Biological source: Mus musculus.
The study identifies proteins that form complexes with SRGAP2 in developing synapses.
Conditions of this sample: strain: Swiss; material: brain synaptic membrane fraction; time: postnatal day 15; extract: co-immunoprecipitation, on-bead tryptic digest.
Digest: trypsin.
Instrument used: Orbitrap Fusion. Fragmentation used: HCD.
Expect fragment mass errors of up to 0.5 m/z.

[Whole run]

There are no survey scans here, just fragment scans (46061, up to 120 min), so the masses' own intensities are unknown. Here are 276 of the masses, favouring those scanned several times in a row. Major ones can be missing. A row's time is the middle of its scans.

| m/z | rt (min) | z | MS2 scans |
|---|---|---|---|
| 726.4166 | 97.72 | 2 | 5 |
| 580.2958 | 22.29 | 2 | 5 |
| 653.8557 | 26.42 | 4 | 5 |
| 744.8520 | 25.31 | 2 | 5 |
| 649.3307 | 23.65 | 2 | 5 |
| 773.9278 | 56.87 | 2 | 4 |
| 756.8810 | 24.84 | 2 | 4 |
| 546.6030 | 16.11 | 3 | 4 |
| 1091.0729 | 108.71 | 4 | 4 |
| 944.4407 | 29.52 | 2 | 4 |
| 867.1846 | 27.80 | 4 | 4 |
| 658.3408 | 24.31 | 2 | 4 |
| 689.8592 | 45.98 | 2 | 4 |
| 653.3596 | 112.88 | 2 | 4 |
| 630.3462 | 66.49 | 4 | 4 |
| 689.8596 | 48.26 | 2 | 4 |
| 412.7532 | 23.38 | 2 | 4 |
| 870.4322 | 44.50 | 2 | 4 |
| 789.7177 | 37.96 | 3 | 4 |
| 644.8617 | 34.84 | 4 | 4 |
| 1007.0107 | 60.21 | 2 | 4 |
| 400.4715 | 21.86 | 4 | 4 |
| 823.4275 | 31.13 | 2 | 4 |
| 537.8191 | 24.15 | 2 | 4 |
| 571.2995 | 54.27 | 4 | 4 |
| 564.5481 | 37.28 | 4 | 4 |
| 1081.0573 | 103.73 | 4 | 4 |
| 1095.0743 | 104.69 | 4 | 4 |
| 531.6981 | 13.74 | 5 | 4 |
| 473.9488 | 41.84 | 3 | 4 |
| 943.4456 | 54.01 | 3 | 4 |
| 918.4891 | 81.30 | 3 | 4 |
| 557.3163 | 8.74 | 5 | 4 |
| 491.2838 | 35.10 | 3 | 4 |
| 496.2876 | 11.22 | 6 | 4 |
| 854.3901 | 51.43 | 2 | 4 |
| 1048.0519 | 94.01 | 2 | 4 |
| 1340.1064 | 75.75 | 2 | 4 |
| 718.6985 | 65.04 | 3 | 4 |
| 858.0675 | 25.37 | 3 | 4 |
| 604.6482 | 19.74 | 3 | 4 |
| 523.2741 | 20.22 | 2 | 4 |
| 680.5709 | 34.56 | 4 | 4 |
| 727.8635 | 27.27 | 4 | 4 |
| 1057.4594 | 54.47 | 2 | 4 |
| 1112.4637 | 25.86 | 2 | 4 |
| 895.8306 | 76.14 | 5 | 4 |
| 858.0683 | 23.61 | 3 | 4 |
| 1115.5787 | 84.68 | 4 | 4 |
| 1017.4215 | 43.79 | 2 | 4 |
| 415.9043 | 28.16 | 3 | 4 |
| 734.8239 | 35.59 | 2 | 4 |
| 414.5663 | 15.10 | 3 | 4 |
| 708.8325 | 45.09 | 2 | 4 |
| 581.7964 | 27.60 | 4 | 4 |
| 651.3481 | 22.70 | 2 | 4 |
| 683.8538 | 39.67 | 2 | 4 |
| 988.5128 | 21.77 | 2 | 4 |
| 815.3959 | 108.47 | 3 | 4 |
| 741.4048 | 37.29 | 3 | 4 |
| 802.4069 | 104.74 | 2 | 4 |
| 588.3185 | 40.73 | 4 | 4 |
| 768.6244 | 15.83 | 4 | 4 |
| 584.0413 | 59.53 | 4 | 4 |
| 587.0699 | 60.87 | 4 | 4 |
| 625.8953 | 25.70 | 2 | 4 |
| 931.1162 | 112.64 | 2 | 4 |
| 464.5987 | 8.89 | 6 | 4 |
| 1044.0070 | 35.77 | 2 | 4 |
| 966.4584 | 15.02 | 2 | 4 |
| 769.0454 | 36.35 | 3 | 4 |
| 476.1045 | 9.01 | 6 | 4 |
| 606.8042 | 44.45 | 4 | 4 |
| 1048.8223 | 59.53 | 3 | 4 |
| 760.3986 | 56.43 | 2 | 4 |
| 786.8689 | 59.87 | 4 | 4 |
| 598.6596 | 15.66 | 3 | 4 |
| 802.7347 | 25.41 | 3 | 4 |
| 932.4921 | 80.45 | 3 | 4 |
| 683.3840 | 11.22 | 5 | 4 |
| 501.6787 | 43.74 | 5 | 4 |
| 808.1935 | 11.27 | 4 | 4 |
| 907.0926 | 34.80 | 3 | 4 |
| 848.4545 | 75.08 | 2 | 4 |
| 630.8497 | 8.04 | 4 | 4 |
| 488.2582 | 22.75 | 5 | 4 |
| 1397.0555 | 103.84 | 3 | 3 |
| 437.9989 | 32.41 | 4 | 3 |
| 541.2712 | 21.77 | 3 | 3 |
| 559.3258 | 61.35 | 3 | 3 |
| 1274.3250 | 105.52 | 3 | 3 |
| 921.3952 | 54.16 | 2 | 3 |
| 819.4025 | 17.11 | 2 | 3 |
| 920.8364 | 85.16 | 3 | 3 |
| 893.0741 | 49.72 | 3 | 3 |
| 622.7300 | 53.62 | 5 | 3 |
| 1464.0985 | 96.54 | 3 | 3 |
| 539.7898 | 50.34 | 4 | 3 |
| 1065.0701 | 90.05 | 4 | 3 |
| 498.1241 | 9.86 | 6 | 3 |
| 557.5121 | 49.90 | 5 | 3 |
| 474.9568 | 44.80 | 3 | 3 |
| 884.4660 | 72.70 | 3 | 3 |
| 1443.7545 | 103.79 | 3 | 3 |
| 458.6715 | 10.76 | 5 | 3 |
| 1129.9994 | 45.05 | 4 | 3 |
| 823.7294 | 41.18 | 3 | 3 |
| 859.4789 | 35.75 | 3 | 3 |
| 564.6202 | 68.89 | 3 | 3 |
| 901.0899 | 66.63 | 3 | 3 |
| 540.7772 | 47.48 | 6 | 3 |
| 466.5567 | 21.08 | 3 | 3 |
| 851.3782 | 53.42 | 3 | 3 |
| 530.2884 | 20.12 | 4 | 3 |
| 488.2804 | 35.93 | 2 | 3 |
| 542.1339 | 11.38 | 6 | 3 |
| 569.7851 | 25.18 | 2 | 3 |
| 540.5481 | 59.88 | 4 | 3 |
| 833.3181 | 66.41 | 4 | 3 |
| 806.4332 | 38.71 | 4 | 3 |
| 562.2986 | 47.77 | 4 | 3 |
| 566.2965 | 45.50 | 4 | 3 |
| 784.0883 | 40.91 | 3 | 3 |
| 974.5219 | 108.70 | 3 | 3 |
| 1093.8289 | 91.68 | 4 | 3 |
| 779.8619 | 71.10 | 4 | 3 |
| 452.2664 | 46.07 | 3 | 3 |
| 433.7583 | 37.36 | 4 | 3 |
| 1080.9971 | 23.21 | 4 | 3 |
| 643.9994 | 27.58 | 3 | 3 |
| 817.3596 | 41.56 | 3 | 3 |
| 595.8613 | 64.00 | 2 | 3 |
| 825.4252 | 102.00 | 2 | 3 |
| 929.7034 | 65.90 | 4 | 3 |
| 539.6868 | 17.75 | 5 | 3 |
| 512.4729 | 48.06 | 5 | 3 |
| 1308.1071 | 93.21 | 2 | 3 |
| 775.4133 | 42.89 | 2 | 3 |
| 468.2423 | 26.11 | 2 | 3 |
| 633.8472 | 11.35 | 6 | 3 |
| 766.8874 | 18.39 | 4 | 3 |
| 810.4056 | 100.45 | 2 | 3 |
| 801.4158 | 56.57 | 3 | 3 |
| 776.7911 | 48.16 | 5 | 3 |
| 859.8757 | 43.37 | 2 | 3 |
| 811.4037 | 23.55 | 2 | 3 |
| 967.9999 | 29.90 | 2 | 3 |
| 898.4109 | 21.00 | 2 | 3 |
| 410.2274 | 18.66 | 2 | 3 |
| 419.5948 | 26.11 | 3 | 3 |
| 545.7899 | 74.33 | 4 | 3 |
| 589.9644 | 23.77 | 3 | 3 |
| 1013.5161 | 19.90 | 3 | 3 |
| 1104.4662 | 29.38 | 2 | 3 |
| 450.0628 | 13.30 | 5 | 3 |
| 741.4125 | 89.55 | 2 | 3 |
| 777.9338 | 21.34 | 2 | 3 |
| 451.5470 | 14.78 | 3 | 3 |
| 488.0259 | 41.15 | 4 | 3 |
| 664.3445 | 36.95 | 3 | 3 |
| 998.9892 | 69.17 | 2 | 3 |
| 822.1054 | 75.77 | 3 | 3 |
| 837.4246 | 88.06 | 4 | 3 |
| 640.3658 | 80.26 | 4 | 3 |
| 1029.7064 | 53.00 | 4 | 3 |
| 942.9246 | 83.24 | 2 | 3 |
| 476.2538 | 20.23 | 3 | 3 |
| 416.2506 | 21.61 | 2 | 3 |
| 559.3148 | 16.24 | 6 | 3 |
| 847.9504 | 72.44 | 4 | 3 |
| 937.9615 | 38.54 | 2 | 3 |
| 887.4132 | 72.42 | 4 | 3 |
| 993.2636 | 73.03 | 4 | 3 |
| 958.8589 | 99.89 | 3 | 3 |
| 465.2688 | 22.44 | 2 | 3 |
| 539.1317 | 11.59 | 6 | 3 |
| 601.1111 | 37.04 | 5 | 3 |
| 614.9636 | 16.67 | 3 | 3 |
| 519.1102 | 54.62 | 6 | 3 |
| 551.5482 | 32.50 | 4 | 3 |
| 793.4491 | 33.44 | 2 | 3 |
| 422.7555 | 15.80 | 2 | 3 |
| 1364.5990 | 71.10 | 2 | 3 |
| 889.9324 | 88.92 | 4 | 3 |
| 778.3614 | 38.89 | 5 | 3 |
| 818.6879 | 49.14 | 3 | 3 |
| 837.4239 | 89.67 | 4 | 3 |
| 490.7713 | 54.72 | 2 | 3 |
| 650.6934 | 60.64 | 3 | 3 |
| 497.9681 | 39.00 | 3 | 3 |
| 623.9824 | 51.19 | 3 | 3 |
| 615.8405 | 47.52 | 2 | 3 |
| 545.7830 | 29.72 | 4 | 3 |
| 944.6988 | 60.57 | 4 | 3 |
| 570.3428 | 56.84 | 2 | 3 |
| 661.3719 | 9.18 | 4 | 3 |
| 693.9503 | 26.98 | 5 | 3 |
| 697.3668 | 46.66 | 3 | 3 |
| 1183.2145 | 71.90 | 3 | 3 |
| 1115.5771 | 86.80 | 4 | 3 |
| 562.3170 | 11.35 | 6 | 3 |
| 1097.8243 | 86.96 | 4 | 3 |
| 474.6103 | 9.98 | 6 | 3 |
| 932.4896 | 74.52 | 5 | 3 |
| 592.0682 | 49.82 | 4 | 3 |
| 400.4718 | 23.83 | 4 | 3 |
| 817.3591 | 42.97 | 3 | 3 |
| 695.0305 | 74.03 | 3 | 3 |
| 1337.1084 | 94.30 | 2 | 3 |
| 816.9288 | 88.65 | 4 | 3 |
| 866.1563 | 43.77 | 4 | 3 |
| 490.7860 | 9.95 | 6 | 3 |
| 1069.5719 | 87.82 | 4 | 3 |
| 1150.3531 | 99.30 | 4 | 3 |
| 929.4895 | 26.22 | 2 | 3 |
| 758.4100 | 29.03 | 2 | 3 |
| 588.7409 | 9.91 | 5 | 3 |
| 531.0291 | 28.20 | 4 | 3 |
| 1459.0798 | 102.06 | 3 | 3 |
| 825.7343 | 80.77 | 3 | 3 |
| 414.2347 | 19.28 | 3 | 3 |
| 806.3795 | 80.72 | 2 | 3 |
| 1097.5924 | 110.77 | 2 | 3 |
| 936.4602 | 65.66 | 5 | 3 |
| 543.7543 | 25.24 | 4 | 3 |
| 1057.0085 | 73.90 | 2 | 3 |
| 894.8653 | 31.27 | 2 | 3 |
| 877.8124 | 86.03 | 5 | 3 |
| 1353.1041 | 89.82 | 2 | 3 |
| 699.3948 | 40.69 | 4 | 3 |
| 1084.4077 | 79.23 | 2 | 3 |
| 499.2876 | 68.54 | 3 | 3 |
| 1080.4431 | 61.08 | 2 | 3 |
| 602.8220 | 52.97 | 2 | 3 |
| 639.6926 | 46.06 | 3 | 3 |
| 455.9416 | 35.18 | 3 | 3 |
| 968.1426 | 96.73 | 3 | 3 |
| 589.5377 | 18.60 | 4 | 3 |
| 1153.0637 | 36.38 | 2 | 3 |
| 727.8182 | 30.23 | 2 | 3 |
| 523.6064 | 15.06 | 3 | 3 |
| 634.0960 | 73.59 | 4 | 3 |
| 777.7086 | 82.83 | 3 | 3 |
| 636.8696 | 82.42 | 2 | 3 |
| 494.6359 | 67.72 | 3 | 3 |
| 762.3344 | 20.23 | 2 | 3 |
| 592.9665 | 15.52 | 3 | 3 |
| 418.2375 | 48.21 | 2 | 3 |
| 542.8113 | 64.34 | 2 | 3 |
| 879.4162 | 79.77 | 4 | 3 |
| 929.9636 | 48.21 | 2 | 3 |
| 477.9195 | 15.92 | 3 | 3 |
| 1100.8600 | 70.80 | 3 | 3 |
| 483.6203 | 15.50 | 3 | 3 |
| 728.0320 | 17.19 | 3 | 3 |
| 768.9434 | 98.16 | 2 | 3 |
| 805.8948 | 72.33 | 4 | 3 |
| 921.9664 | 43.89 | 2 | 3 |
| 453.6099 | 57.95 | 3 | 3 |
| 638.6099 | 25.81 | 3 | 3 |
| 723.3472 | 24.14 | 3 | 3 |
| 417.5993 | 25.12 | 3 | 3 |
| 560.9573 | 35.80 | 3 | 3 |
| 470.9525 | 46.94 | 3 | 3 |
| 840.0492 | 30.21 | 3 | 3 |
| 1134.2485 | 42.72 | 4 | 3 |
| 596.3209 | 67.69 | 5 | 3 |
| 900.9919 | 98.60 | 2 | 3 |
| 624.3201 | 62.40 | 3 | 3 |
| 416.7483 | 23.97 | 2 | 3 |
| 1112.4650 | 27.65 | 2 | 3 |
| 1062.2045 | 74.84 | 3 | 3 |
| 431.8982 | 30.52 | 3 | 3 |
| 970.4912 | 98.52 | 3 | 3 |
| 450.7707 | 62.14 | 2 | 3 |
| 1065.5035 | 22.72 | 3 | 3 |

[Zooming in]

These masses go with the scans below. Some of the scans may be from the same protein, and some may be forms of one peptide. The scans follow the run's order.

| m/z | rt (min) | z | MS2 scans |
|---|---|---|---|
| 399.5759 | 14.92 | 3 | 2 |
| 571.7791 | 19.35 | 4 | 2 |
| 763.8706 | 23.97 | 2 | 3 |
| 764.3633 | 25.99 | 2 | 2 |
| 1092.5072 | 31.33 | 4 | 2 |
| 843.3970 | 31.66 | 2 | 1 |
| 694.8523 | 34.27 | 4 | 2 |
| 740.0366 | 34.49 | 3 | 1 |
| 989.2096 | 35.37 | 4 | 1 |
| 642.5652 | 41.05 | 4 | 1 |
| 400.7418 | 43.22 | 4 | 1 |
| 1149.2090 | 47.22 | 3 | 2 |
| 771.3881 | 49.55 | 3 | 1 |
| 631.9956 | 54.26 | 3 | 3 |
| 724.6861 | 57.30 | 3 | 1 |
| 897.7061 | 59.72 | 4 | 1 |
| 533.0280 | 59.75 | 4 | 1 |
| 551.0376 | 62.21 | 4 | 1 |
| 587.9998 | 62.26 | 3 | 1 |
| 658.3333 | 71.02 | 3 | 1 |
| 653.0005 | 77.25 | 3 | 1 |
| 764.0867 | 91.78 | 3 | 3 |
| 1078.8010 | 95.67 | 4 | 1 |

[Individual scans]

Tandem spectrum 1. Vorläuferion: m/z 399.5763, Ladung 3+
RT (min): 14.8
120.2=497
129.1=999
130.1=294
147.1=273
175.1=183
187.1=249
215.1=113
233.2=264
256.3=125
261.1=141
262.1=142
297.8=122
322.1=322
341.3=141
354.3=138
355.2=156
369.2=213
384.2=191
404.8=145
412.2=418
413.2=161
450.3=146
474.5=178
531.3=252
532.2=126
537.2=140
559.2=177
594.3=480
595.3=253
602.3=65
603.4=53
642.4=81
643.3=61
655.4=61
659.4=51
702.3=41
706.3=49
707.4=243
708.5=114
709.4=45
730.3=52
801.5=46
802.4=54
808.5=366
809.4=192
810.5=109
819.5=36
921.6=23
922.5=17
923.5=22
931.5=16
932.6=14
Ions assigned: 175.1 -> y1 +R; 322.1 -> y2 +F; 450.3 -> y3 +K; 537.2 -> y4 +S; 594.3 -> y5 +G; 297.8 -> y5²⁺; 707.4 -> y6 +L; 354.3 -> y6²⁺; 808.5 -> y7 +T; 404.8 -> y7²⁺; 921.6 -> y8 +L; 603.4 -> b5; 642.4 -> b6-H2O; 730.3 -> b7-NH3; 120.2 -> immonium F; 708.5 -> y6+i; 809.4 -> y7+i
Best match: KFLTLGSKFR
Estimated confidence: 99%
From: Band 4.1-like protein 3 (Epb41l3, Q9WV92) (or a close relative)

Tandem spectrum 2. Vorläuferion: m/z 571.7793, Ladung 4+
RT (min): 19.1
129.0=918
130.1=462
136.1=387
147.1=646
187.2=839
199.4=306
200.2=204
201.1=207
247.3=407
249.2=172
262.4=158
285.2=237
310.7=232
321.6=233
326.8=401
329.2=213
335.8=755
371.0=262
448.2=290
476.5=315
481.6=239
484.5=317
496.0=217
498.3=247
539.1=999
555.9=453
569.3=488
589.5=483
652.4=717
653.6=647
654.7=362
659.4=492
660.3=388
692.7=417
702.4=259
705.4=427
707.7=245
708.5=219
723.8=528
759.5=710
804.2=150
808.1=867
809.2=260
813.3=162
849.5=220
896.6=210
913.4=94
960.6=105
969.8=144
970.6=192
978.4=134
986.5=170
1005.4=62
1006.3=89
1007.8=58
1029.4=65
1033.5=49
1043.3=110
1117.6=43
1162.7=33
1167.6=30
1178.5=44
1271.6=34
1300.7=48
Ions assigned: 147.1 -> y1 +K; 589.5 -> y5; 702.4 -> y6 +L; 849.5 -> y7 +F; 986.5 -> y8 +H; 1117.6 -> y9 +M; 659.4 -> y11²⁺ +AE; 723.8 -> y12²⁺ +E; 759.5 -> y13²⁺ +A; 808.1 -> y14²⁺ +P; 539.1 -> y14³⁺; 569.3 -> b5; 285.2 -> b5²⁺; 335.8 -> b6²⁺ +T; 484.5 -> b9²⁺ +PAE; 1167.6 -> b11 +AE; 913.4 -> b16²⁺; 1005.4 -> b18²⁺ +NA; 329.2 -> y3-NH3; 1300.7 -> y11-NH3; 652.4 -> b6-H2O
Best match: SHRGMTPAEAEMHFLENAKK
Estimated confidence: 99%
From: Band 4.1-like protein 3 (Epb41l3, Q9WV92)

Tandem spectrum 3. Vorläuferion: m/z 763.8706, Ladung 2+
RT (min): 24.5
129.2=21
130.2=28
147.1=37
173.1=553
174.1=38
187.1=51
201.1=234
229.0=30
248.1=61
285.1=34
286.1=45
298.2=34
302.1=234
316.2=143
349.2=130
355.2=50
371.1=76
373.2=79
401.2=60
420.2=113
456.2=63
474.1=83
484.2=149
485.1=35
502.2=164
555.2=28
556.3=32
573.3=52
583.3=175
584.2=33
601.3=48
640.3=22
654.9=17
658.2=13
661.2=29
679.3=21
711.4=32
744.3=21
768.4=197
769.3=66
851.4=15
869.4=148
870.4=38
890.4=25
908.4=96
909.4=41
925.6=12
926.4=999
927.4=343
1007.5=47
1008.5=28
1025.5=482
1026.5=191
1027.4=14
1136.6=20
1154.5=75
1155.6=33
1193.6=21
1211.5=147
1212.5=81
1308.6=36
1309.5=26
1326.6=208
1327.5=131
Ions assigned: 147.1 -> y1 +K; 248.1 -> y2 +T; 349.2 -> y3 +T; 420.2 -> y4 +A; 711.4 -> y6 +QY; 768.4 -> y7 +G; 869.4 -> y8 +T; 926.4 -> y9 +G; 1025.5 -> y10 +V; 1154.5 -> y11 +E; 1211.5 -> y12 +G; 1326.6 -> y13 +D; 201.1 -> b2 +SL; 316.2 -> b3 +D; 373.2 -> b4 +G; 502.2 -> b5 +E; 601.3 -> b6 +V; 658.2 -> b7 +G; 851.4 -> y8-H2O; 908.4 -> y9-H2O; 1007.5 -> y10-H2O; 1136.6 -> y11-H2O; 1193.6 -> y12-H2O; 1308.6 -> y13-H2O; 298.2 -> b3-H2O; 355.2 -> b4-H2O; 484.2 -> b5-H2O; 640.3 -> b7-H2O; 173.1 -> a2; 474.1 -> a5; 573.3 -> a6; 583.3 -> y5 or b6-H2O; 485.1 -> b5-H2O+i; 769.3 -> y7+i; 870.4 -> y8+i; 927.4 -> y9+i; 1026.5 -> y10+i; 1155.6 -> y11+i; 1212.5 -> y12+i; 1327.5 -> y13+i
Best match: SLDGEVGTGQYATTK
Estimated confidence: 99%
From: a variant or close relative of Band 4.1-like protein 3 (Epb41l3, Q9WV92)

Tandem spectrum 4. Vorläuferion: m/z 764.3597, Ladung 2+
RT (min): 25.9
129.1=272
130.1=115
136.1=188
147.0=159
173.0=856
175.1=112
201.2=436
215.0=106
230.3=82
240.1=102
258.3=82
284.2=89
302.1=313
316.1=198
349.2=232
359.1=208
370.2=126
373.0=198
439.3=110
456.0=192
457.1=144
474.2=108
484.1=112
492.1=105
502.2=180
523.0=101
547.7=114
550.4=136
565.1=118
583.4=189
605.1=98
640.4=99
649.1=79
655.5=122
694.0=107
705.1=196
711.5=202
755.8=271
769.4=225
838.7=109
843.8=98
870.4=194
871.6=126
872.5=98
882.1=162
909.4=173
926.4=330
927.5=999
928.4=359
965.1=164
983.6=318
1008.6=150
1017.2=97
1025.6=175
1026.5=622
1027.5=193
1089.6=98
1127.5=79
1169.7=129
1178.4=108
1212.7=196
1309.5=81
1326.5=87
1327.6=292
Against scan 3, this peptide measures about 0.98 Da heavier. The peaks in common include that scan's b2, b3, b5, y1 and y3.
Ions assigned: 147.0 -> y1 +K; 349.2 -> y3 +TT; 583.4 -> y5 +YA; 769.4 -> y7 +GQ[Deamidated]; 870.4 -> y8 +T; 927.5 -> y9 +G; 1026.5 -> y10 +V; 1212.7 -> y12 +GE; 1327.6 -> y13 +D; 201.2 -> b2 +SL; 316.1 -> b3 +D; 502.2 -> b5 +GE; 129.1 -> y1-H2O; 909.4 -> y9-H2O; 484.1 -> b5-H2O; 173.0 -> a2; 474.2 -> a5; 136.1 -> immonium Y; 871.6 -> y8+i; 928.4 -> y9+i; 1027.5 -> y10+i
Best match: SLDGEVGTGQ[Deamidated]YATTK
Estimated confidence: 95%
From: a variant or close relative of Band 4.1-like protein 3 (Epb41l3, Q9WV92)

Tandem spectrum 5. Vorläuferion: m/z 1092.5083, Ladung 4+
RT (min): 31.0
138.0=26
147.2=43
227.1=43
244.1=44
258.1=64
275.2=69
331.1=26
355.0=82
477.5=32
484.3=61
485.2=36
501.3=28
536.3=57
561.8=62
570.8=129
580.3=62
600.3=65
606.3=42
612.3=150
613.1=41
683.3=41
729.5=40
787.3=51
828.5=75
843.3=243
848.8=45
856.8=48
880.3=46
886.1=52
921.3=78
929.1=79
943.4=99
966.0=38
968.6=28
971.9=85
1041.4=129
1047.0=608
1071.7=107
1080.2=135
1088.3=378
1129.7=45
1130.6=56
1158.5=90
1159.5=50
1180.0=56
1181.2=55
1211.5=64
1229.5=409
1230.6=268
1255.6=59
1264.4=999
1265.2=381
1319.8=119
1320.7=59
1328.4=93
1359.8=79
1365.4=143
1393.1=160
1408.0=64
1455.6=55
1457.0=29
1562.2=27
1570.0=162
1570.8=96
Ions assigned: 147.2 -> y1 +K; 275.2 -> y2 +Q; 1080.2 -> y19²⁺; 1129.7 -> y20²⁺ +V; 1180.0 -> y21²⁺ +T; 787.3 -> y21³⁺; 1264.4 -> y23²⁺ +PA; 843.3 -> y23³⁺; 1328.4 -> y24²⁺ +Q; 1393.1 -> y25²⁺ +E; 1457.0 -> y26²⁺ +Q; 971.9 -> y26³⁺; 1570.0 -> y28²⁺ +PE; 600.3 -> b5; 729.5 -> b6 +E; 828.5 -> b7 +V; 943.4 -> b8 +D; 536.3 -> b9²⁺ +Q; 1158.5 -> b10 +S; 1229.5 -> b11 +A; 1455.6 -> b13 +PE; 856.8 -> b15²⁺ +QE; 570.8 -> b10-H2O²⁺; 1211.5 -> b11-H2O; 1365.4 -> b37³⁺ or y37-NH3³⁺; 1088.3 -> precursor-H2O⁴⁺; 1159.5 -> b10+i; 1230.6 -> b11+i
Best match: EQRGEEVDQSAPEQEQPATVSHEEEQASTIRTSEGLEQK
Estimated confidence: 98%
From: Band 4.1-like protein 3 (Epb41l3, Q9WV92)

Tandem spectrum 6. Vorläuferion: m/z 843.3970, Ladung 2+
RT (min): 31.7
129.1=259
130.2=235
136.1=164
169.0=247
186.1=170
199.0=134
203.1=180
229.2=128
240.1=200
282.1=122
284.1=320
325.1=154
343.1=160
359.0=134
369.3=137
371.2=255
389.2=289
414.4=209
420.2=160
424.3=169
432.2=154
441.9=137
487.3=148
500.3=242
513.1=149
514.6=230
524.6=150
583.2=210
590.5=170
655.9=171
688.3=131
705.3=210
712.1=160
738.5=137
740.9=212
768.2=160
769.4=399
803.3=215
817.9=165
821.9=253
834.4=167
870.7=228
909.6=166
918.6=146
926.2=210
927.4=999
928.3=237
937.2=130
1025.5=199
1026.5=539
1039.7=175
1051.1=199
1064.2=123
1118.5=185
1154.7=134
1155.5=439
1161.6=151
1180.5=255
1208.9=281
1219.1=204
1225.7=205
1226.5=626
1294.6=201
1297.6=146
Ions assigned: 420.2 -> y4; 583.2 -> y5 +Y; 769.4 -> y7 +GQ[Deamidated]; 927.4 -> y9 +GT; 1026.5 -> y10 +V; 1155.5 -> y11 +E; 1226.5 -> y12 +A; 1297.6 -> y13 +A; 203.1 -> b2 +DS; 389.2 -> b4 +VS; 129.1 -> y1-H2O; 284.1 -> b3-H2O; 371.2 -> b4-H2O; 432.2 -> a5; 834.4 -> precursor-H2O²⁺; 136.1 -> immonium Y; 928.3 -> y9+i
Best match: DSVSAAEVGTGQ[Deamidated]YATTK
Estimated confidence: 95%
From: Band 4.1-like protein 3 (Epb41l3, Q9WV92)

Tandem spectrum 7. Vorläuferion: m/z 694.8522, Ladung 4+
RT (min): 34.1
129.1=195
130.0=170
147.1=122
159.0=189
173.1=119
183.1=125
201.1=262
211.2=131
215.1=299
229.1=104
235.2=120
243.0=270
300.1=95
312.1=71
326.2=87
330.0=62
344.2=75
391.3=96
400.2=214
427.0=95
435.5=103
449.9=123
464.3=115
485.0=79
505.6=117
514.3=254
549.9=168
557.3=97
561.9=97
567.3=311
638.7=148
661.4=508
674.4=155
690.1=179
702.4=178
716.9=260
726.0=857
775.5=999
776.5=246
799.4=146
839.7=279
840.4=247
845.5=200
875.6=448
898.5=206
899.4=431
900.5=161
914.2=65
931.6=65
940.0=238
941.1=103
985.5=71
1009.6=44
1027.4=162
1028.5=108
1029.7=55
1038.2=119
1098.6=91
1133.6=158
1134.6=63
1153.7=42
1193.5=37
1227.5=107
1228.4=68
Ions assigned: 147.1 -> y1 +K; 464.3 -> y4 +STE; 674.4 -> y6 +PL; 899.4 -> y8 +PQ; 1133.6 -> y10 +PH; 567.3 -> y10²⁺; 661.4 -> y12²⁺ +ST; 726.0 -> y13²⁺ +E; 775.5 -> y14²⁺ +V; 875.6 -> y16²⁺ +AE; 1038.2 -> y19²⁺ +PVE; 845.5 -> y23³⁺; 243.0 -> b2 +LE; 344.2 -> b3 +T; 702.4 -> b6 +KTE; 799.4 -> b7 +P; 400.2 -> b7²⁺; 898.5 -> b8 +V; 449.9 -> b8²⁺; 1027.4 -> b9 +E; 514.3 -> b9²⁺; 1098.6 -> b10 +A; 549.9 -> b10²⁺; 1227.5 -> b11 +E; 129.1 -> y1-H2O; 716.9 -> y13-H2O²⁺; 326.2 -> b3-H2O; 1009.6 -> b9-H2O; 215.1 -> a2; 900.5 -> y8+i; 1028.5 -> b9+i; 1134.6 -> y10+i; 1228.4 -> b11+i
Best match: LETKTEPVEAEVESTPHPQPLSTEK
Estimated confidence: 99%
From: Band 4.1-like protein 3 (Epb41l3, Q9WV92)

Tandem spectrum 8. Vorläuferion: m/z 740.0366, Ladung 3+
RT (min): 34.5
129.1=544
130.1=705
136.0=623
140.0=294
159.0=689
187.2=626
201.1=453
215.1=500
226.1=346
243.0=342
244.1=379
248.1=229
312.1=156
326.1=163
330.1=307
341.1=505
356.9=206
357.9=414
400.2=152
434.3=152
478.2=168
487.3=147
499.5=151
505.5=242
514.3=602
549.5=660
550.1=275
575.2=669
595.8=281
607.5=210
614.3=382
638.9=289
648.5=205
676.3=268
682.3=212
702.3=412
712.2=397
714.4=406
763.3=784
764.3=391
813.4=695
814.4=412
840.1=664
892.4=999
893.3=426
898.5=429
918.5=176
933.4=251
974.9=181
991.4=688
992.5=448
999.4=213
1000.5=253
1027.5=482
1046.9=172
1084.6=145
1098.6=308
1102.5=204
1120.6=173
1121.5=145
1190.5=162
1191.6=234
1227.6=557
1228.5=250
Against scan 7, this peptide measures about 558.29 Da lighter. The peaks in common include scan 7's b6, b7²⁺, b8, b9, b9²⁺, b10, b10²⁺ and b11. Moved by the same mass: that scan's y8 to 341.1 (y3 here), y10 to 575.2 (y5 here).
Ions assigned: 244.1 -> y2 +QP; 341.1 -> y3 +P; 478.2 -> y4 +H; 575.2 -> y5 +P; 676.3 -> y6 +T; 763.3 -> y7 +S; 892.4 -> y8 +E; 991.4 -> y9 +V; 1120.6 -> y10 +E; 1191.6 -> y11 +A; 243.0 -> b2 +LE; 702.3 -> b6; 400.2 -> b7²⁺ +P; 898.5 -> b8 +V; 1027.5 -> b9 +E; 514.3 -> b9²⁺; 1098.6 -> b10 +A; 550.1 -> b10²⁺; 1227.6 -> b11 +E; 614.3 -> b11²⁺; 226.1 -> y2-H2O; 1102.5 -> y10-H2O; 326.1 -> b3-H2O; 215.1 -> a2; 764.3 -> y7+i; 893.3 -> y8+i; 992.5 -> y9+i; 1121.5 -> y10+i; 1228.5 -> b11+i
Best match: LETKTEPVEAEVESTPHPQP
Estimated confidence: 99%
From: Band 4.1-like protein 3 (Epb41l3, Q9WV92)

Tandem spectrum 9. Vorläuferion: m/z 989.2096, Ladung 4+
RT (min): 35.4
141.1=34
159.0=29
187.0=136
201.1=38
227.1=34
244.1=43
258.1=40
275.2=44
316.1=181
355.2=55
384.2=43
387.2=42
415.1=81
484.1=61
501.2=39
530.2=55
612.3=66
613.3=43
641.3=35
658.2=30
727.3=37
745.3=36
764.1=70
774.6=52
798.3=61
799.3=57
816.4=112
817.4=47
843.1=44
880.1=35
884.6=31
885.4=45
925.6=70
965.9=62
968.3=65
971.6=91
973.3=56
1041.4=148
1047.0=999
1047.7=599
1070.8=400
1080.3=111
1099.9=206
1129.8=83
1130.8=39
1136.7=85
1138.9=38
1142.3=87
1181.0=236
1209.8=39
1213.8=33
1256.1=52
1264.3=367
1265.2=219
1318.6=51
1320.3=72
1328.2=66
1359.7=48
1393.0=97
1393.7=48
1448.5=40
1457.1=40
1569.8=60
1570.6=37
Against scan 5, this peptide measures about 413.19 Da lighter. Shared peaks include scan 5's y2, y19²⁺, y20²⁺, y23²⁺, y24²⁺, y25²⁺, y26³⁺ and y28²⁺. Shifted by that mass: that scan's b5 to 187.0 (b2 here), b6 to 316.1 (b3 here), b7 to 415.1 (b4 here), b8 to 530.2 (b5 here), b10 to 745.3 (b7 here).
Ions assigned: 275.2 -> y2 +QK; 1047.7 -> y9; 1080.3 -> y19²⁺; 1129.8 -> y20²⁺ +V; 1264.3 -> y23²⁺ +PAT; 1328.2 -> y24²⁺ +Q; 1393.0 -> y25²⁺ +E; 971.6 -> y26³⁺ +Q; 1569.8 -> y28²⁺ +PE; 1047.0 -> y28³⁺; 1070.8 -> y29³⁺ +A; 1099.9 -> y30³⁺ +S; 1142.3 -> y31³⁺ +Q; 1181.0 -> y32³⁺ +D; 187.0 -> b2 +GE; 316.1 -> b3 +E; 415.1 -> b4 +V; 530.2 -> b5 +D; 658.2 -> b6 +Q; 745.3 -> b7 +S; 816.4 -> b8 +A; 258.1 -> y2-NH3; 727.3 -> b7-H2O; 159.0 -> a2; 817.4 -> b8+i
Best match: GEEVDQSAPEQEQPATVSHEEEQASTIRTSEGLEQK
Estimated confidence: 99%
From: Band 4.1-like protein 3 (Epb41l3, Q9WV92)

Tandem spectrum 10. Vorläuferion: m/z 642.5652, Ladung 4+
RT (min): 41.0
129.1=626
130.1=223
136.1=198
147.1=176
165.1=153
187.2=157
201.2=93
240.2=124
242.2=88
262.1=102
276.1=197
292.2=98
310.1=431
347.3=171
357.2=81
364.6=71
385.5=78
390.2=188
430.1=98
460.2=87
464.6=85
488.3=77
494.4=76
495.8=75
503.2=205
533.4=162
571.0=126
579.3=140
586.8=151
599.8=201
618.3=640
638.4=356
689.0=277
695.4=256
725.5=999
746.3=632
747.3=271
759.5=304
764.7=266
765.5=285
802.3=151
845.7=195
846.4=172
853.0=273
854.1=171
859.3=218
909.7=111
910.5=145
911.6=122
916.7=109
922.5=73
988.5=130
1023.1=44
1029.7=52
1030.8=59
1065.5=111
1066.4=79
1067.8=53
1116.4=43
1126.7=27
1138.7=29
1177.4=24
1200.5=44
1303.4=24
Ions assigned: 262.1 -> y2 +SR; 390.2 -> y3 +Q; 503.2 -> y4 +I; 618.3 -> y5 +D; 310.1 -> y5²⁺; 746.3 -> y6 +Q; 859.3 -> y7 +L; 988.5 -> y8 +E; 1116.4 -> y9 +Q; 1029.7 -> y17²⁺; 276.1 -> b2 +M[Oxidation]Q; 347.3 -> b3 +A; 1065.5 -> b9; 533.4 -> b9²⁺; 689.0 -> b17³⁺; 136.1 -> immonium Y; 747.3 -> y6+i; 1066.4 -> b9+i
Best match: M[Oxidation]QAYQDIKAKEEQELQDIQSR
Estimated confidence: 99%
From: Neuronal membrane glycoprotein M6-b (Gpm6b, P35803)

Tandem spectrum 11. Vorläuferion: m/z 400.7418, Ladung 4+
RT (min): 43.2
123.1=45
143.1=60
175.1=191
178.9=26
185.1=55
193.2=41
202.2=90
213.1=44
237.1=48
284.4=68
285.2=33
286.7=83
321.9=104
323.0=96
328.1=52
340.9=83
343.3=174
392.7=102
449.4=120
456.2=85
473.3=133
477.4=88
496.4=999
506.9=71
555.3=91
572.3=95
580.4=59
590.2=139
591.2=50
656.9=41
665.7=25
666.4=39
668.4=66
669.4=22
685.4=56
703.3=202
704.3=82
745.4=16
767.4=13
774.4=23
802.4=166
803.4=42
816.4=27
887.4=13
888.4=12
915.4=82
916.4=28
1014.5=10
Ions assigned: 473.3 -> y4; 237.1 -> y4²⁺; 572.3 -> y5 +V; 286.7 -> y5²⁺; 685.4 -> y6 +I; 392.7 -> y7²⁺ +V; 328.1 -> b3 +KQA; 816.4 -> b8; 915.4 -> b9 +V; 456.2 -> y4-NH3; 668.4 -> y6-NH3; 449.4 -> b9-H2O²⁺; 555.3 -> y5-NH3 or b11-H2O²⁺; 669.4 -> y6-NH3+i; 916.4 -> b9+i
Best match: KQASESGKVIVLVNK
Estimated confidence: 90%
From: Interferon-induced helicase C domain-containing protein 1 (Ifih1, Q8R5F7)

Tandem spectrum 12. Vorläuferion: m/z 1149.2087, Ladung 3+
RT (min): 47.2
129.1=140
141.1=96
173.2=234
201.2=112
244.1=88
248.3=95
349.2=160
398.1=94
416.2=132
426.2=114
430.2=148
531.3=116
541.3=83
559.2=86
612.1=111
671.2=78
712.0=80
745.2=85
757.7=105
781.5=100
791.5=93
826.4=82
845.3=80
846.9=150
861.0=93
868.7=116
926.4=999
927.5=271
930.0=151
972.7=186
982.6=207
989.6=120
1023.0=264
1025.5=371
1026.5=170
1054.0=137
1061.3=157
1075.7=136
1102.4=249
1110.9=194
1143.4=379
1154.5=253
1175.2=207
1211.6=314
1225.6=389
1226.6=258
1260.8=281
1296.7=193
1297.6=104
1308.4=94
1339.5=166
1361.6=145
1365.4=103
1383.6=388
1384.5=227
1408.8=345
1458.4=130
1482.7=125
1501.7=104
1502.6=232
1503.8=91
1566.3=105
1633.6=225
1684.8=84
Ions assigned: 349.2 -> y3 +TTK; 926.4 -> y9; 1025.5 -> y10 +V; 1154.5 -> y11 +E; 1225.6 -> y12 +A; 1296.7 -> y13 +A; 1383.6 -> y14 +S; 1482.7 -> y15 +V; 1684.8 -> y17 +DS; 1054.0 -> y20²⁺ +YMK; 1175.2 -> y22²⁺ +EI; 1365.4 -> y25²⁺ +ENH; 1408.8 -> y26²⁺ +S; 1458.4 -> y27²⁺ +V; 1501.7 -> y28²⁺ +S; 201.2 -> b2 +SL; 531.3 -> b6; 1339.5 -> b13; 1502.6 -> b14 +Y; 1633.6 -> b15 +M; 982.6 -> b18²⁺ +KDS; 1075.7 -> b20²⁺ +VS; 1260.8 -> b24²⁺; 129.1 -> y1-H2O; 426.2 -> b5-H2O; 930.0 -> b17-H2O²⁺; 1023.0 -> b19-H2O²⁺; 173.2 -> a2; 416.2 -> a5; 972.7 -> y19²⁺ or y27³⁺; 1110.9 -> b21²⁺ or y21²⁺; 1143.4 -> precursor-H2O³⁺; 927.5 -> y9+i; 1026.5 -> y10+i; 1226.6 -> y12+i; 1297.6 -> y13+i; 1384.5 -> y14+i; 1503.8 -> b14+i
Best match: SLDGASVSENHEIYMKDSVSAAEVGTGQYATTK
Estimated confidence: 99%
From: Band 4.1-like protein 3 (Epb41l3, Q9WV92)

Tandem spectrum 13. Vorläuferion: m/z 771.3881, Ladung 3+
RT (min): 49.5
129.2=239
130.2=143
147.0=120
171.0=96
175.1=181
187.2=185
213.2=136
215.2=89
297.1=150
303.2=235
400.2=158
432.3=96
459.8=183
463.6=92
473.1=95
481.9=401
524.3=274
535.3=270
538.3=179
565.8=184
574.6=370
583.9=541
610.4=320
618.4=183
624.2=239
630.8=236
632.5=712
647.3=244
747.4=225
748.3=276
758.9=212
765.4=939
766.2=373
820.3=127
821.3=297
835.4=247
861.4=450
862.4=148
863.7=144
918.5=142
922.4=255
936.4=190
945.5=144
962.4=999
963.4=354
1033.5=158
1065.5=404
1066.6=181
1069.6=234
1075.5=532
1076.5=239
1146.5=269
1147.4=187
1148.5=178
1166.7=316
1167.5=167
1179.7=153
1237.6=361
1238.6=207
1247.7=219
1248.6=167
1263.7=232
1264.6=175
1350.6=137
Ions assigned: 175.1 -> y1 +R; 303.2 -> y2 +K; 432.3 -> y3 +E; 618.4 -> y4 +W; 747.4 -> y5 +E; 861.4 -> y6 +N; 962.4 -> y7 +T; 481.9 -> y7²⁺; 1075.5 -> y8 +L; 538.3 -> y8²⁺; 1146.5 -> y9 +A; 1247.7 -> y10 +T; 624.2 -> y10²⁺; 647.3 -> b5; 748.3 -> b6 +T; 835.4 -> b7 +S; 936.4 -> b8 +T; 1065.5 -> b9 +E; 1166.7 -> b10 +T; 583.9 -> b10²⁺; 1237.6 -> b11 +A; 1350.6 -> b12 +L; 918.5 -> b8-H2O; 524.3 -> b9-H2O²⁺; 610.4 -> b11-H2O²⁺; 459.8 -> y11³⁺ or b8-H2O²⁺; 945.5 -> y16-H2O²⁺ or y7-NH3; 1069.6 -> b18²⁺ or y18-H2O²⁺; 765.4 -> precursor-H2O³⁺; 862.4 -> y6+i; 963.4 -> y7+i; 1066.6 -> b9+i; 1076.5 -> y8+i; 1147.4 -> y9+i; 1167.5 -> b10+i; 1238.6 -> b11+i; 1248.6 -> y10+i
Best match: RTFLETSTETALTNEWEKR
Estimated confidence: 99%
From: Band 4.1-like protein 3 (Epb41l3, Q9WV92)

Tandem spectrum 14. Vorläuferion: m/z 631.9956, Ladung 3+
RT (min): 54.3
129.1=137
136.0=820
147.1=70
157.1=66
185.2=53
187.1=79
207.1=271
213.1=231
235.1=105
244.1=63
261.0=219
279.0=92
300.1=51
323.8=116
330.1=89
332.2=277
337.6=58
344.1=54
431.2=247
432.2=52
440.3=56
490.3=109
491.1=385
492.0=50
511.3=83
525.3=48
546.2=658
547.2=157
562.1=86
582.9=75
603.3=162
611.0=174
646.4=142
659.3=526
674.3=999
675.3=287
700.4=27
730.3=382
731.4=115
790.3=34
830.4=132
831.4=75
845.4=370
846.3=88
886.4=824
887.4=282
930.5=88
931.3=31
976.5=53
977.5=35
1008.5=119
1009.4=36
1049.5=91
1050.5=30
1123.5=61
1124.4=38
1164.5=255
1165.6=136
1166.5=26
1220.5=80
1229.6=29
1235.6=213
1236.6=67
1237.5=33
Ions assigned: 147.1 -> y1 +K; 261.0 -> y2 +N; 332.2 -> y3 +A; 431.2 -> y4 +V; 546.2 -> y5 +D; 659.3 -> y6 +L; 330.1 -> y6²⁺; 730.3 -> y7 +A; 845.4 -> y8 +D; 1008.5 -> y9 +Y; 1123.5 -> y10 +D; 562.1 -> y10²⁺; 1220.5 -> y11 +P; 611.0 -> y11²⁺; 646.4 -> y12²⁺ +A; 830.4 -> y15²⁺ +VRL; 235.1 -> b2 +AY; 490.3 -> b4 +VR; 603.3 -> b5 +L; 674.3 -> b6 +A; 337.6 -> b6²⁺; 886.4 -> b8 +PD; 1049.5 -> b9 +Y; 525.3 -> b9²⁺; 1164.5 -> b10 +D; 582.9 -> b10²⁺; 1235.6 -> b11 +A; 129.1 -> y1-H2O; 244.1 -> y2-NH3; 207.1 -> a2; 136.0 -> immonium Y; 432.2 -> y4+i; 547.2 -> y5+i; 675.3 -> b6+i; 731.4 -> y7+i; 846.3 -> y8+i; 887.4 -> b8+i; 1009.4 -> y9+i; 1050.5 -> b9+i; 1124.4 -> y10+i; 1165.6 -> b10+i; 1236.6 -> b11+i
Best match: AYVRLAPDYDALDVANK
Estimated confidence: 99%
From: Large ribosomal subunit protein uL23 (Rpl23a, P62751)

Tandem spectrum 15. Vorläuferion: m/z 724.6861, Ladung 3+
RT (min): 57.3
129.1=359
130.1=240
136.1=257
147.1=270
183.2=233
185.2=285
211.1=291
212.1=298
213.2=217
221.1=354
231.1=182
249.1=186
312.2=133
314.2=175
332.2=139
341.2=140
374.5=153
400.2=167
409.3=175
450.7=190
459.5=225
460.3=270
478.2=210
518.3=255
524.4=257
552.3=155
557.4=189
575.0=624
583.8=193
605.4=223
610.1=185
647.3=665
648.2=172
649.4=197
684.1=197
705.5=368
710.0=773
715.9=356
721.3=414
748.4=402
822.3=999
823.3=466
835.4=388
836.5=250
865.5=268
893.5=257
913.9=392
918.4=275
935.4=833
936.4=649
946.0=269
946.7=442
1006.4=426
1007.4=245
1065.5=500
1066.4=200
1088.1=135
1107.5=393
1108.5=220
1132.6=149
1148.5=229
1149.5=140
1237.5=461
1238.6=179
Relative to scan 13, the neutral mass is about 140.11 Da lighter. Shared peaks include that scan's b5, b6, b7, b9, b10²⁺ and b11. Moved by the same mass: scan 13's y4 to 478.2 (y3 here), y6 to 721.3 (y5 here), y7 to 822.3 (y6 here), y8 to 935.4 (y7 here), y9 to 1006.4 (y8 here).
Ions assigned: 147.1 -> y1 +K; 478.2 -> y3 +W[Oxidation]E; 721.3 -> y5 +NE; 822.3 -> y6 +T; 935.4 -> y7 +L; 1006.4 -> y8 +A; 1107.5 -> y9 +T; 518.3 -> b4; 647.3 -> b5 +E; 748.4 -> b6 +T; 835.4 -> b7 +S; 1065.5 -> b9 +TE; 583.8 -> b10²⁺ +T; 1237.5 -> b11 +A; 524.4 -> b9-H2O²⁺; 1148.5 -> b10-H2O; 575.0 -> b10-H2O²⁺; 129.1 -> a1; 918.4 -> b8-H2O or y7-NH3; 648.2 -> b5+i; 823.3 -> y6+i; 836.5 -> b7+i; 1007.4 -> y8+i; 1066.4 -> b9+i; 1108.5 -> y9+i; 1149.5 -> b10-H2O+i; 1238.6 -> b11+i
Best match: RTFLETSTETALTNEW[Oxidation]EK
Estimated confidence: 75%
From: Band 4.1-like protein 3 (Epb41l3, Q9WV92), if the peptide is right

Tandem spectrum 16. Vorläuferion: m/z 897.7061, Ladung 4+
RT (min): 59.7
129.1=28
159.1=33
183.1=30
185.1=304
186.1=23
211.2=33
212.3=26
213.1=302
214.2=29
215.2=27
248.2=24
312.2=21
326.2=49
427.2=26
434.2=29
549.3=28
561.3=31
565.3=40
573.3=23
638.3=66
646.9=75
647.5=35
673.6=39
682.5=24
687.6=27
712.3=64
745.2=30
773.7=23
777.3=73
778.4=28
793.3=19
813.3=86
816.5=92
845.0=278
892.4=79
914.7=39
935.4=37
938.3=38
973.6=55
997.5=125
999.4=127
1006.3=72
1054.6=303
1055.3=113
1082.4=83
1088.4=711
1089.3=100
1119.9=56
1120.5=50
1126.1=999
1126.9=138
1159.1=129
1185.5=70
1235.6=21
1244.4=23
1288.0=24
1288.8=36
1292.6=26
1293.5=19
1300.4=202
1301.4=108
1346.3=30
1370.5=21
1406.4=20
Ions assigned: 248.2 -> y2 +TK; 434.2 -> y4 +SV; 565.3 -> y5 +M; 777.3 -> y7 +PD; 1370.5 -> y12; 1006.3 -> y18²⁺; 813.3 -> y22³⁺; 1054.6 -> y29³⁺; 1088.4 -> y30³⁺ +T; 1126.1 -> y31³⁺ +I; 1159.1 -> y32³⁺ +V; 213.1 -> b2 +IV; 326.2 -> b3 +I; 427.2 -> b4 +T; 1406.4 -> b26²⁺; 129.1 -> y1-H2O; 1082.4 -> y30-H2O³⁺; 185.1 -> a2; 778.4 -> y7+i
Best match: IVITGDADIDHDQALAQAIKEAKEQHPDMSVTK
Estimated confidence: 99%
From: Band 4.1-like protein 3 (Epb41l3, Q9WV92)

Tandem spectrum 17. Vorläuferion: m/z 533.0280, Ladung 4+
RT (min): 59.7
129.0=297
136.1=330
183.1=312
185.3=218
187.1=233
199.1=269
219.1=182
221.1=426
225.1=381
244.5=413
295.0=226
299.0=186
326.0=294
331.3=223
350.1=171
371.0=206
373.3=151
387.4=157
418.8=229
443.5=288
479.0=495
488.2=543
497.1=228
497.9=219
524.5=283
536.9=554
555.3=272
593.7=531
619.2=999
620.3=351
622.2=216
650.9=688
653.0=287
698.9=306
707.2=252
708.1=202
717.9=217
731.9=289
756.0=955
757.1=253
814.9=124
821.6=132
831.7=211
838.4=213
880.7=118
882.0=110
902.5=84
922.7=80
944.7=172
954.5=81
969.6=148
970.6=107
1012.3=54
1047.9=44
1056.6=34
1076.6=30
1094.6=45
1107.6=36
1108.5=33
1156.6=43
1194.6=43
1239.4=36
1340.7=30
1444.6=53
Ions assigned: 331.3 -> y2 +RR; 387.4 -> y6²⁺; 536.9 -> y9²⁺ +DAL; 593.7 -> y10²⁺ +L; 650.9 -> y11²⁺ +D; 707.2 -> y12²⁺ +L; 756.0 -> y13²⁺ +P; 821.6 -> y14²⁺ +M; 488.2 -> b4; 244.5 -> b4²⁺; 619.2 -> b5 +M; 944.7 -> b8 +PLD; 622.2 -> b11²⁺ +LDA; 129.0 -> a1; 620.3 -> b5+i
Best match: RM[Oxidation]LAMPLDLDALSPEERR
Estimated confidence: 99%
From: Large ribosomal subunit protein mL55 (Mrpl55, Q9CZ83)

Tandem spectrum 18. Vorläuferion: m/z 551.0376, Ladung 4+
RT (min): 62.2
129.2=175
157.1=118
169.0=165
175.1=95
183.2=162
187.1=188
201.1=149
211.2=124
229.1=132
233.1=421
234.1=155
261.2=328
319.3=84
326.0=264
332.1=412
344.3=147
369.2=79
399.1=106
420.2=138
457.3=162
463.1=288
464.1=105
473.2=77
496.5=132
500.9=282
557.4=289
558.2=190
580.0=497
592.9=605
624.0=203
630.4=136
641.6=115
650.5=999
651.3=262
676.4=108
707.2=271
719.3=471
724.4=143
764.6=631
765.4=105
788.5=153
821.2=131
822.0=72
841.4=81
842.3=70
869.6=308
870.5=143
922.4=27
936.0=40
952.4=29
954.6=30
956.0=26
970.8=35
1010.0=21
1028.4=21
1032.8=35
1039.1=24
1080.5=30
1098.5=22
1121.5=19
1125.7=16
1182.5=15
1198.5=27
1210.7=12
Ions assigned: 175.1 -> y1 +R; 344.3 -> y5²⁺; 457.3 -> y7²⁺ +PE; 500.9 -> y8²⁺ +S; 557.4 -> y9²⁺ +L; 592.9 -> y10²⁺ +A; 650.5 -> y11²⁺ +D; 707.2 -> y12²⁺ +L; 764.6 -> y13²⁺ +D; 821.2 -> y14²⁺ +L; 869.6 -> y15²⁺ +P; 580.0 -> y15³⁺; 624.0 -> y16³⁺ +M; 970.8 -> y17²⁺ +A; 261.2 -> b2 +M[Oxidation]L; 332.1 -> b3 +A; 463.1 -> b4 +M; 788.5 -> b7 +PLD; 822.0 -> b15²⁺; 157.1 -> y1-H2O; 229.1 -> y2-NH3; 233.1 -> a2; 464.1 -> b4+i
Best match: M[Oxidation]LAMPLDLDALSPEERRAR with an M+1 precursor
Estimated confidence: 99%
From: Large ribosomal subunit protein mL55 (Mrpl55, Q9CZ83)

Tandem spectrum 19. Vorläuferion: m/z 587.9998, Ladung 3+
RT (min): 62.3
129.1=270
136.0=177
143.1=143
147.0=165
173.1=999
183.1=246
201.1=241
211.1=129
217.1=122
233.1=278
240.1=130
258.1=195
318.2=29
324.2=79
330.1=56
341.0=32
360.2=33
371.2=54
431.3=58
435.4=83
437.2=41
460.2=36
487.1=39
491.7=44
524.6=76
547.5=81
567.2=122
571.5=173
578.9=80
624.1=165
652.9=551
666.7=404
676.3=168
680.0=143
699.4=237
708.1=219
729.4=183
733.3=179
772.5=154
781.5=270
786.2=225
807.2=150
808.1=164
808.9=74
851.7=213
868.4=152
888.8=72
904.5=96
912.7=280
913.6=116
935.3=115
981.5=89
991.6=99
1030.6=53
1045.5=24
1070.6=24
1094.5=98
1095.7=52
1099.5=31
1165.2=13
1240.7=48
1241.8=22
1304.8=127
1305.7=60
Ions assigned: 147.0 -> y1 +K; 868.4 -> y7; 981.5 -> y8 +L; 491.7 -> y8²⁺; 1094.5 -> y9 +L; 1304.8 -> y11 +PI; 652.9 -> y11²⁺; 201.1 -> b2 +SI; 330.1 -> b3 +E; 129.1 -> y1-H2O; 708.1 -> y12-H2O²⁺; 772.5 -> y13-H2O²⁺; 183.1 -> b2-H2O; 567.2 -> b10-H2O²⁺; 173.1 -> a2; 781.5 -> b7 or y13²⁺; 1095.7 -> y9+i; 1305.7 -> y11+i
Best match: SIEQPILLKEGFM[Oxidation]IK
Estimated confidence: 99%
From: Ras GTPase-activating protein 3 (Rasa3, Q60790)

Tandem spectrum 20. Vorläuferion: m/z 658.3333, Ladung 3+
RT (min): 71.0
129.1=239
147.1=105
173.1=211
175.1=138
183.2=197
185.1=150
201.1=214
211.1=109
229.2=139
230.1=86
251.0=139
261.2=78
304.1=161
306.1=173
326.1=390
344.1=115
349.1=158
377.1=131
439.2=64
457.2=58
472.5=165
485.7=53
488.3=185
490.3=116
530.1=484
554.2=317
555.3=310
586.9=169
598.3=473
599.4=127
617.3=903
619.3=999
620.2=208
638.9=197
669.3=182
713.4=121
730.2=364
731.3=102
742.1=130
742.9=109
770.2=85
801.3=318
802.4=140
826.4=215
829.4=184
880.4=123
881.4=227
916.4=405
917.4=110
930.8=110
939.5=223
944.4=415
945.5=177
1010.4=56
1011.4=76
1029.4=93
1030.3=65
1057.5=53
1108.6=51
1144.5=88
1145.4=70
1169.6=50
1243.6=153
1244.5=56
Relative to scan 17, this peptide measures about 156.10 Da lighter. The peaks in common include scan 17's b4, b5 and b8. Shifted by that mass: that scan's y2 to 175.1 (y1 here).
Ions assigned: 175.1 -> y1 +R; 530.1 -> y4 +PEE; 617.3 -> y5 +S; 730.2 -> y6 +L; 801.3 -> y7 +A; 916.4 -> y8 +D; 1029.4 -> y9 +L; 1144.5 -> y10 +D; 488.3 -> b4; 619.3 -> b5 +M; 829.4 -> b7 +PL; 944.4 -> b8 +D; 1057.5 -> b9 +L; 586.9 -> b10²⁺ +D; 1243.6 -> b11 +A; 1011.4 -> y9-H2O; 129.1 -> a1; 304.1 -> y2 or b2; 713.4 -> y6-NH3 or b13-H2O²⁺; 826.4 -> b15-H2O²⁺ or y15-H2O²⁺; 620.2 -> b5+i; 731.3 -> y6+i; 802.4 -> y7+i; 917.4 -> y8+i; 945.5 -> b8+i; 1030.3 -> y9+i; 1145.4 -> y10+i; 1244.5 -> b11+i
Best match: RM[Oxidation]LAMPLDLDALSPEER
Estimated confidence: 65%
Runners-up: RMLAM[Oxidation]PLDLDALSPEER (prob. 35%)
From: Large ribosomal subunit protein mL55 (Mrpl55, Q9CZ83)

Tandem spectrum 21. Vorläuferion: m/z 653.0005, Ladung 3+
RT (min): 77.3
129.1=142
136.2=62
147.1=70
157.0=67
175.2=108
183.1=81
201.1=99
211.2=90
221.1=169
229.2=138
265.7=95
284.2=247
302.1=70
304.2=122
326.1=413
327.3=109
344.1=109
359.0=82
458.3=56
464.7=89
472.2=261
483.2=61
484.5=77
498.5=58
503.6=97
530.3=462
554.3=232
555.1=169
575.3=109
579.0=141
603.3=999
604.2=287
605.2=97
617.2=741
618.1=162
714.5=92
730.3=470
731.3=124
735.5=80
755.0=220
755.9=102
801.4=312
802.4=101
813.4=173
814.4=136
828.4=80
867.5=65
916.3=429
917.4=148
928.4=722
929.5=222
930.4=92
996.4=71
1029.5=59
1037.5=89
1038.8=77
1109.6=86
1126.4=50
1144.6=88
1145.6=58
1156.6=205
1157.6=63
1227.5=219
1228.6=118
Ions assigned: 175.2 -> y1 +R; 304.2 -> y2 +E; 530.3 -> y4 +PE; 265.7 -> y4²⁺; 617.2 -> y5 +S; 730.3 -> y6 +L; 801.4 -> y7 +A; 916.3 -> y8 +D; 1029.5 -> y9 +L; 1144.6 -> y10 +D; 201.1 -> b3²⁺ +RML; 472.2 -> b4 +A; 603.3 -> b5 +M; 302.1 -> b5²⁺; 813.4 -> b7 +PL; 928.4 -> b8 +D; 464.7 -> b8²⁺; 1156.6 -> b10 +LD; 579.0 -> b10²⁺; 1227.5 -> b11 +A; 714.5 -> b13²⁺ +LS; 157.0 -> y1-H2O; 1126.4 -> y10-H2O; 129.1 -> a1; 604.2 -> b5+i; 618.1 -> y5+i; 731.3 -> y6+i; 802.4 -> y7+i; 917.4 -> y8+i; 929.5 -> b8+i; 1145.6 -> y10+i; 1157.6 -> b10+i; 1228.6 -> b11+i
Best match: RMLAMPLDLDALSPEER
Estimated confidence: 99%
From: Large ribosomal subunit protein mL55 (Mrpl55, Q9CZ83)

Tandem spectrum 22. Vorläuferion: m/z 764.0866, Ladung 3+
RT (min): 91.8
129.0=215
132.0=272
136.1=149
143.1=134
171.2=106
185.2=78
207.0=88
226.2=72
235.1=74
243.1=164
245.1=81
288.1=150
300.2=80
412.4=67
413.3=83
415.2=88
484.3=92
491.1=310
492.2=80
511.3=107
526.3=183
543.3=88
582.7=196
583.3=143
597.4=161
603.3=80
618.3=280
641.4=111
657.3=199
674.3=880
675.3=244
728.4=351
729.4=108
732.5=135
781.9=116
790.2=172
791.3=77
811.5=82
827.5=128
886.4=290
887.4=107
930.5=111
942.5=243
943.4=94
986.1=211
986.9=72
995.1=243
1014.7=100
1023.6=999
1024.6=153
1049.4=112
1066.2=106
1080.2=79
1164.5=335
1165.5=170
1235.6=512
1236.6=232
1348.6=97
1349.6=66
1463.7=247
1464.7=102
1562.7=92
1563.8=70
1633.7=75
Relative to scan 14, the neutral mass is about 396.27 Da heavier. Recurring here: that scan's b2, b5, b6, b8, b9, b10, b10²⁺ and b11. Moved by the same mass: scan 14's y1 to 543.3 (y5 here), y3 to 728.4 (y7 here), y4 to 827.5 (y8 here), y5 to 942.5 (y9 here).
Ions assigned: 132.0 -> y1 +I; 245.1 -> y2 +I; 415.2 -> y4 +IG; 543.3 -> y5 +K; 728.4 -> y7 +AN; 827.5 -> y8 +V; 942.5 -> y9 +D; 235.1 -> b2 +AY; 603.3 -> b5 +VRL; 674.3 -> b6 +A; 886.4 -> b8 +PD; 1049.4 -> b9 +Y; 1164.5 -> b10 +D; 582.7 -> b10²⁺; 1235.6 -> b11 +A; 618.3 -> b11²⁺; 1348.6 -> b12 +L; 1463.7 -> b13 +D; 732.5 -> b13²⁺; 1562.7 -> b14 +V; 781.9 -> b14²⁺; 1633.7 -> b15 +A; 995.1 -> b18²⁺ +NKI; 1023.6 -> b19²⁺ +G; 1080.2 -> b20²⁺ +I; 526.3 -> y5-NH3; 986.1 -> b18-H2O²⁺; 1014.7 -> b19-H2O²⁺; 207.0 -> a2; 657.3 -> y6 or b6-NH3; 136.1 -> immonium Y; 675.3 -> b6+i; 729.4 -> y7+i; 887.4 -> b8+i; 943.4 -> y9+i; 1165.5 -> b10+i; 1236.6 -> b11+i; 1349.6 -> b12+i; 1464.7 -> b13+i; 1563.8 -> b14+i
Best match: AYVRLAPDYDALDVANKIGII
Estimated confidence: 99%
From: Large ribosomal subunit protein uL23 (Rpl23a, P62751)

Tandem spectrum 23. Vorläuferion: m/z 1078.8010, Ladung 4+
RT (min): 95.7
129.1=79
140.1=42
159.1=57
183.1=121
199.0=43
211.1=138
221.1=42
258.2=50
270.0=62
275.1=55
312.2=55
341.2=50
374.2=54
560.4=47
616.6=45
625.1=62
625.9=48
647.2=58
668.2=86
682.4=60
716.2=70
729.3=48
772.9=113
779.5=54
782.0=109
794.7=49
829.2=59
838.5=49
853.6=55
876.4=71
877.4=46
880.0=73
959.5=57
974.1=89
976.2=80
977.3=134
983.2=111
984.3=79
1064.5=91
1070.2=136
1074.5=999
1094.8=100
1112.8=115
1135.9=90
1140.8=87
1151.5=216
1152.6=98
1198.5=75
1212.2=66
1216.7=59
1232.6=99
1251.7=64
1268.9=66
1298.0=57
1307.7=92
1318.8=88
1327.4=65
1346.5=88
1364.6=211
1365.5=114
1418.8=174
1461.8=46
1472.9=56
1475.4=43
Ions assigned: 374.2 -> y3 +VQK; 560.4 -> y4 +W; 647.2 -> y5 +S; 876.4 -> y7 +TQ; 977.3 -> y8 +T; 1064.5 -> y9 +S; 1151.5 -> y10 +S; 1307.7 -> y12 +GV; 1364.6 -> y13 +G; 1318.8 -> y24²⁺; 1418.8 -> y26²⁺ +SL; 1475.4 -> y27²⁺ +L; 1112.8 -> y31³⁺; 782.0 -> b15²⁺; 838.5 -> b16²⁺ +L; 983.2 -> b27³⁺; 258.2 -> y2-NH3; 199.0 -> b2-NH3; 772.9 -> b15-H2O²⁺; 976.2 -> b9 or y18²⁺; 1346.5 -> b38³⁺ or y13-H2O; 159.1 -> immonium W; 1152.6 -> y10+i; 1365.5 -> y13+i
Best match: QSSGEKLMDGSEILSLLESARKPTEFIGGVSSTTQSWVQK with an M+1 precursor
Estimated confidence: 95%
From: Band 4.1-like protein 3 (Epb41l3, Q9WV92)

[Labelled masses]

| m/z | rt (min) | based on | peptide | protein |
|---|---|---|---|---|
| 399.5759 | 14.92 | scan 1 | KFLTLGSKFR | Epb41l3 (or a close relative) |
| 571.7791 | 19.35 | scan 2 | SHRGMTPAEAEMHFLENAKK | Epb41l3 |
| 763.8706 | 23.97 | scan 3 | SLDGEVGTGQYATTK | a variant or close relative of Epb41l3 |
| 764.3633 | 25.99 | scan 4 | SLDGEVGTGQ[Deamidated]YATTK | a variant or close relative of Epb41l3 |
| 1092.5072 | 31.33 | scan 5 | EQRGEEVDQSAPEQEQPATVSHEEEQASTIRTSEGLEQK | Epb41l3 |
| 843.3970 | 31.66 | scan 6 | DSVSAAEVGTGQ[Deamidated]YATTK | Epb41l3 |
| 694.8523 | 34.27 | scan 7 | LETKTEPVEAEVESTPHPQPLSTEK | Epb41l3 |
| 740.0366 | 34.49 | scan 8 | LETKTEPVEAEVESTPHPQP | Epb41l3 |
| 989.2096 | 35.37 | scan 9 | GEEVDQSAPEQEQPATVSHEEEQASTIRTSEGLEQK | Epb41l3 |
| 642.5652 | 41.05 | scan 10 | M[Oxidation]QAYQDIKAKEEQELQDIQSR | Gpm6b |
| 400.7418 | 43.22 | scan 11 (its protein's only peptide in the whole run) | KQASESGKVIVLVNK | Ifih1 (rests on one peptide) |
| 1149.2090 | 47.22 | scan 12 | SLDGASVSENHEIYMKDSVSAAEVGTGQYATTK | Epb41l3 |
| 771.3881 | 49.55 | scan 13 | RTFLETSTETALTNEWEKR | Epb41l3 |
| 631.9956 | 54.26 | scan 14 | AYVRLAPDYDALDVANK | Rpl23a |
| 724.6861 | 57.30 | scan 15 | RTFLETSTETALTNEW[Oxidation]EK (uncertain) | Epb41l3, if the peptide is right |
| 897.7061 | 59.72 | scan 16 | IVITGDADIDHDQALAQAIKEAKEQHPDMSVTK | Epb41l3 |
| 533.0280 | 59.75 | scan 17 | RM[Oxidation]LAMPLDLDALSPEERR | Mrpl55 |
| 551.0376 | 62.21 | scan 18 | M[Oxidation]LAMPLDLDALSPEERRAR with an M+1 precursor | Mrpl55 |
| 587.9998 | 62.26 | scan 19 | SIEQPILLKEGFM[Oxidation]IK | Rasa3 |
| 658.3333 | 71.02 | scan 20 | RM[Oxidation]LAMPLDLDALSPEER (site uncertain) | Mrpl55 |
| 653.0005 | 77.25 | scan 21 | RMLAMPLDLDALSPEER | Mrpl55 |
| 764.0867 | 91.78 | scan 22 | AYVRLAPDYDALDVANKIGII | Rpl23a |
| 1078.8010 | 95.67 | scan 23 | QSSGEKLMDGSEILSLLESARKPTEFIGGVSSTTQSWVQK with an M+1 precursor | Epb41l3 |

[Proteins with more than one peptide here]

- Scans 1, 2, 3, 4, 5, 6, 7, 8, 9, 12, 13, 16 and 23: 12 peptides of Band 4.1-like protein 3 (Epb41l3, Q9WV92) or of its close relatives. Scan 15 may belong here too.
- Scans 14 and 22: 2 peptides of Large ribosomal subunit protein uL23 (Rpl23a, P62751). These scans cover residues 136-156 of its 156 residues.
- Scans 17, 18, 20 and 21: 3 peptides of Large ribosomal subunit protein mL55 (Mrpl55, Q9CZ83). These scans cover residues 72-91 of its 127 residues.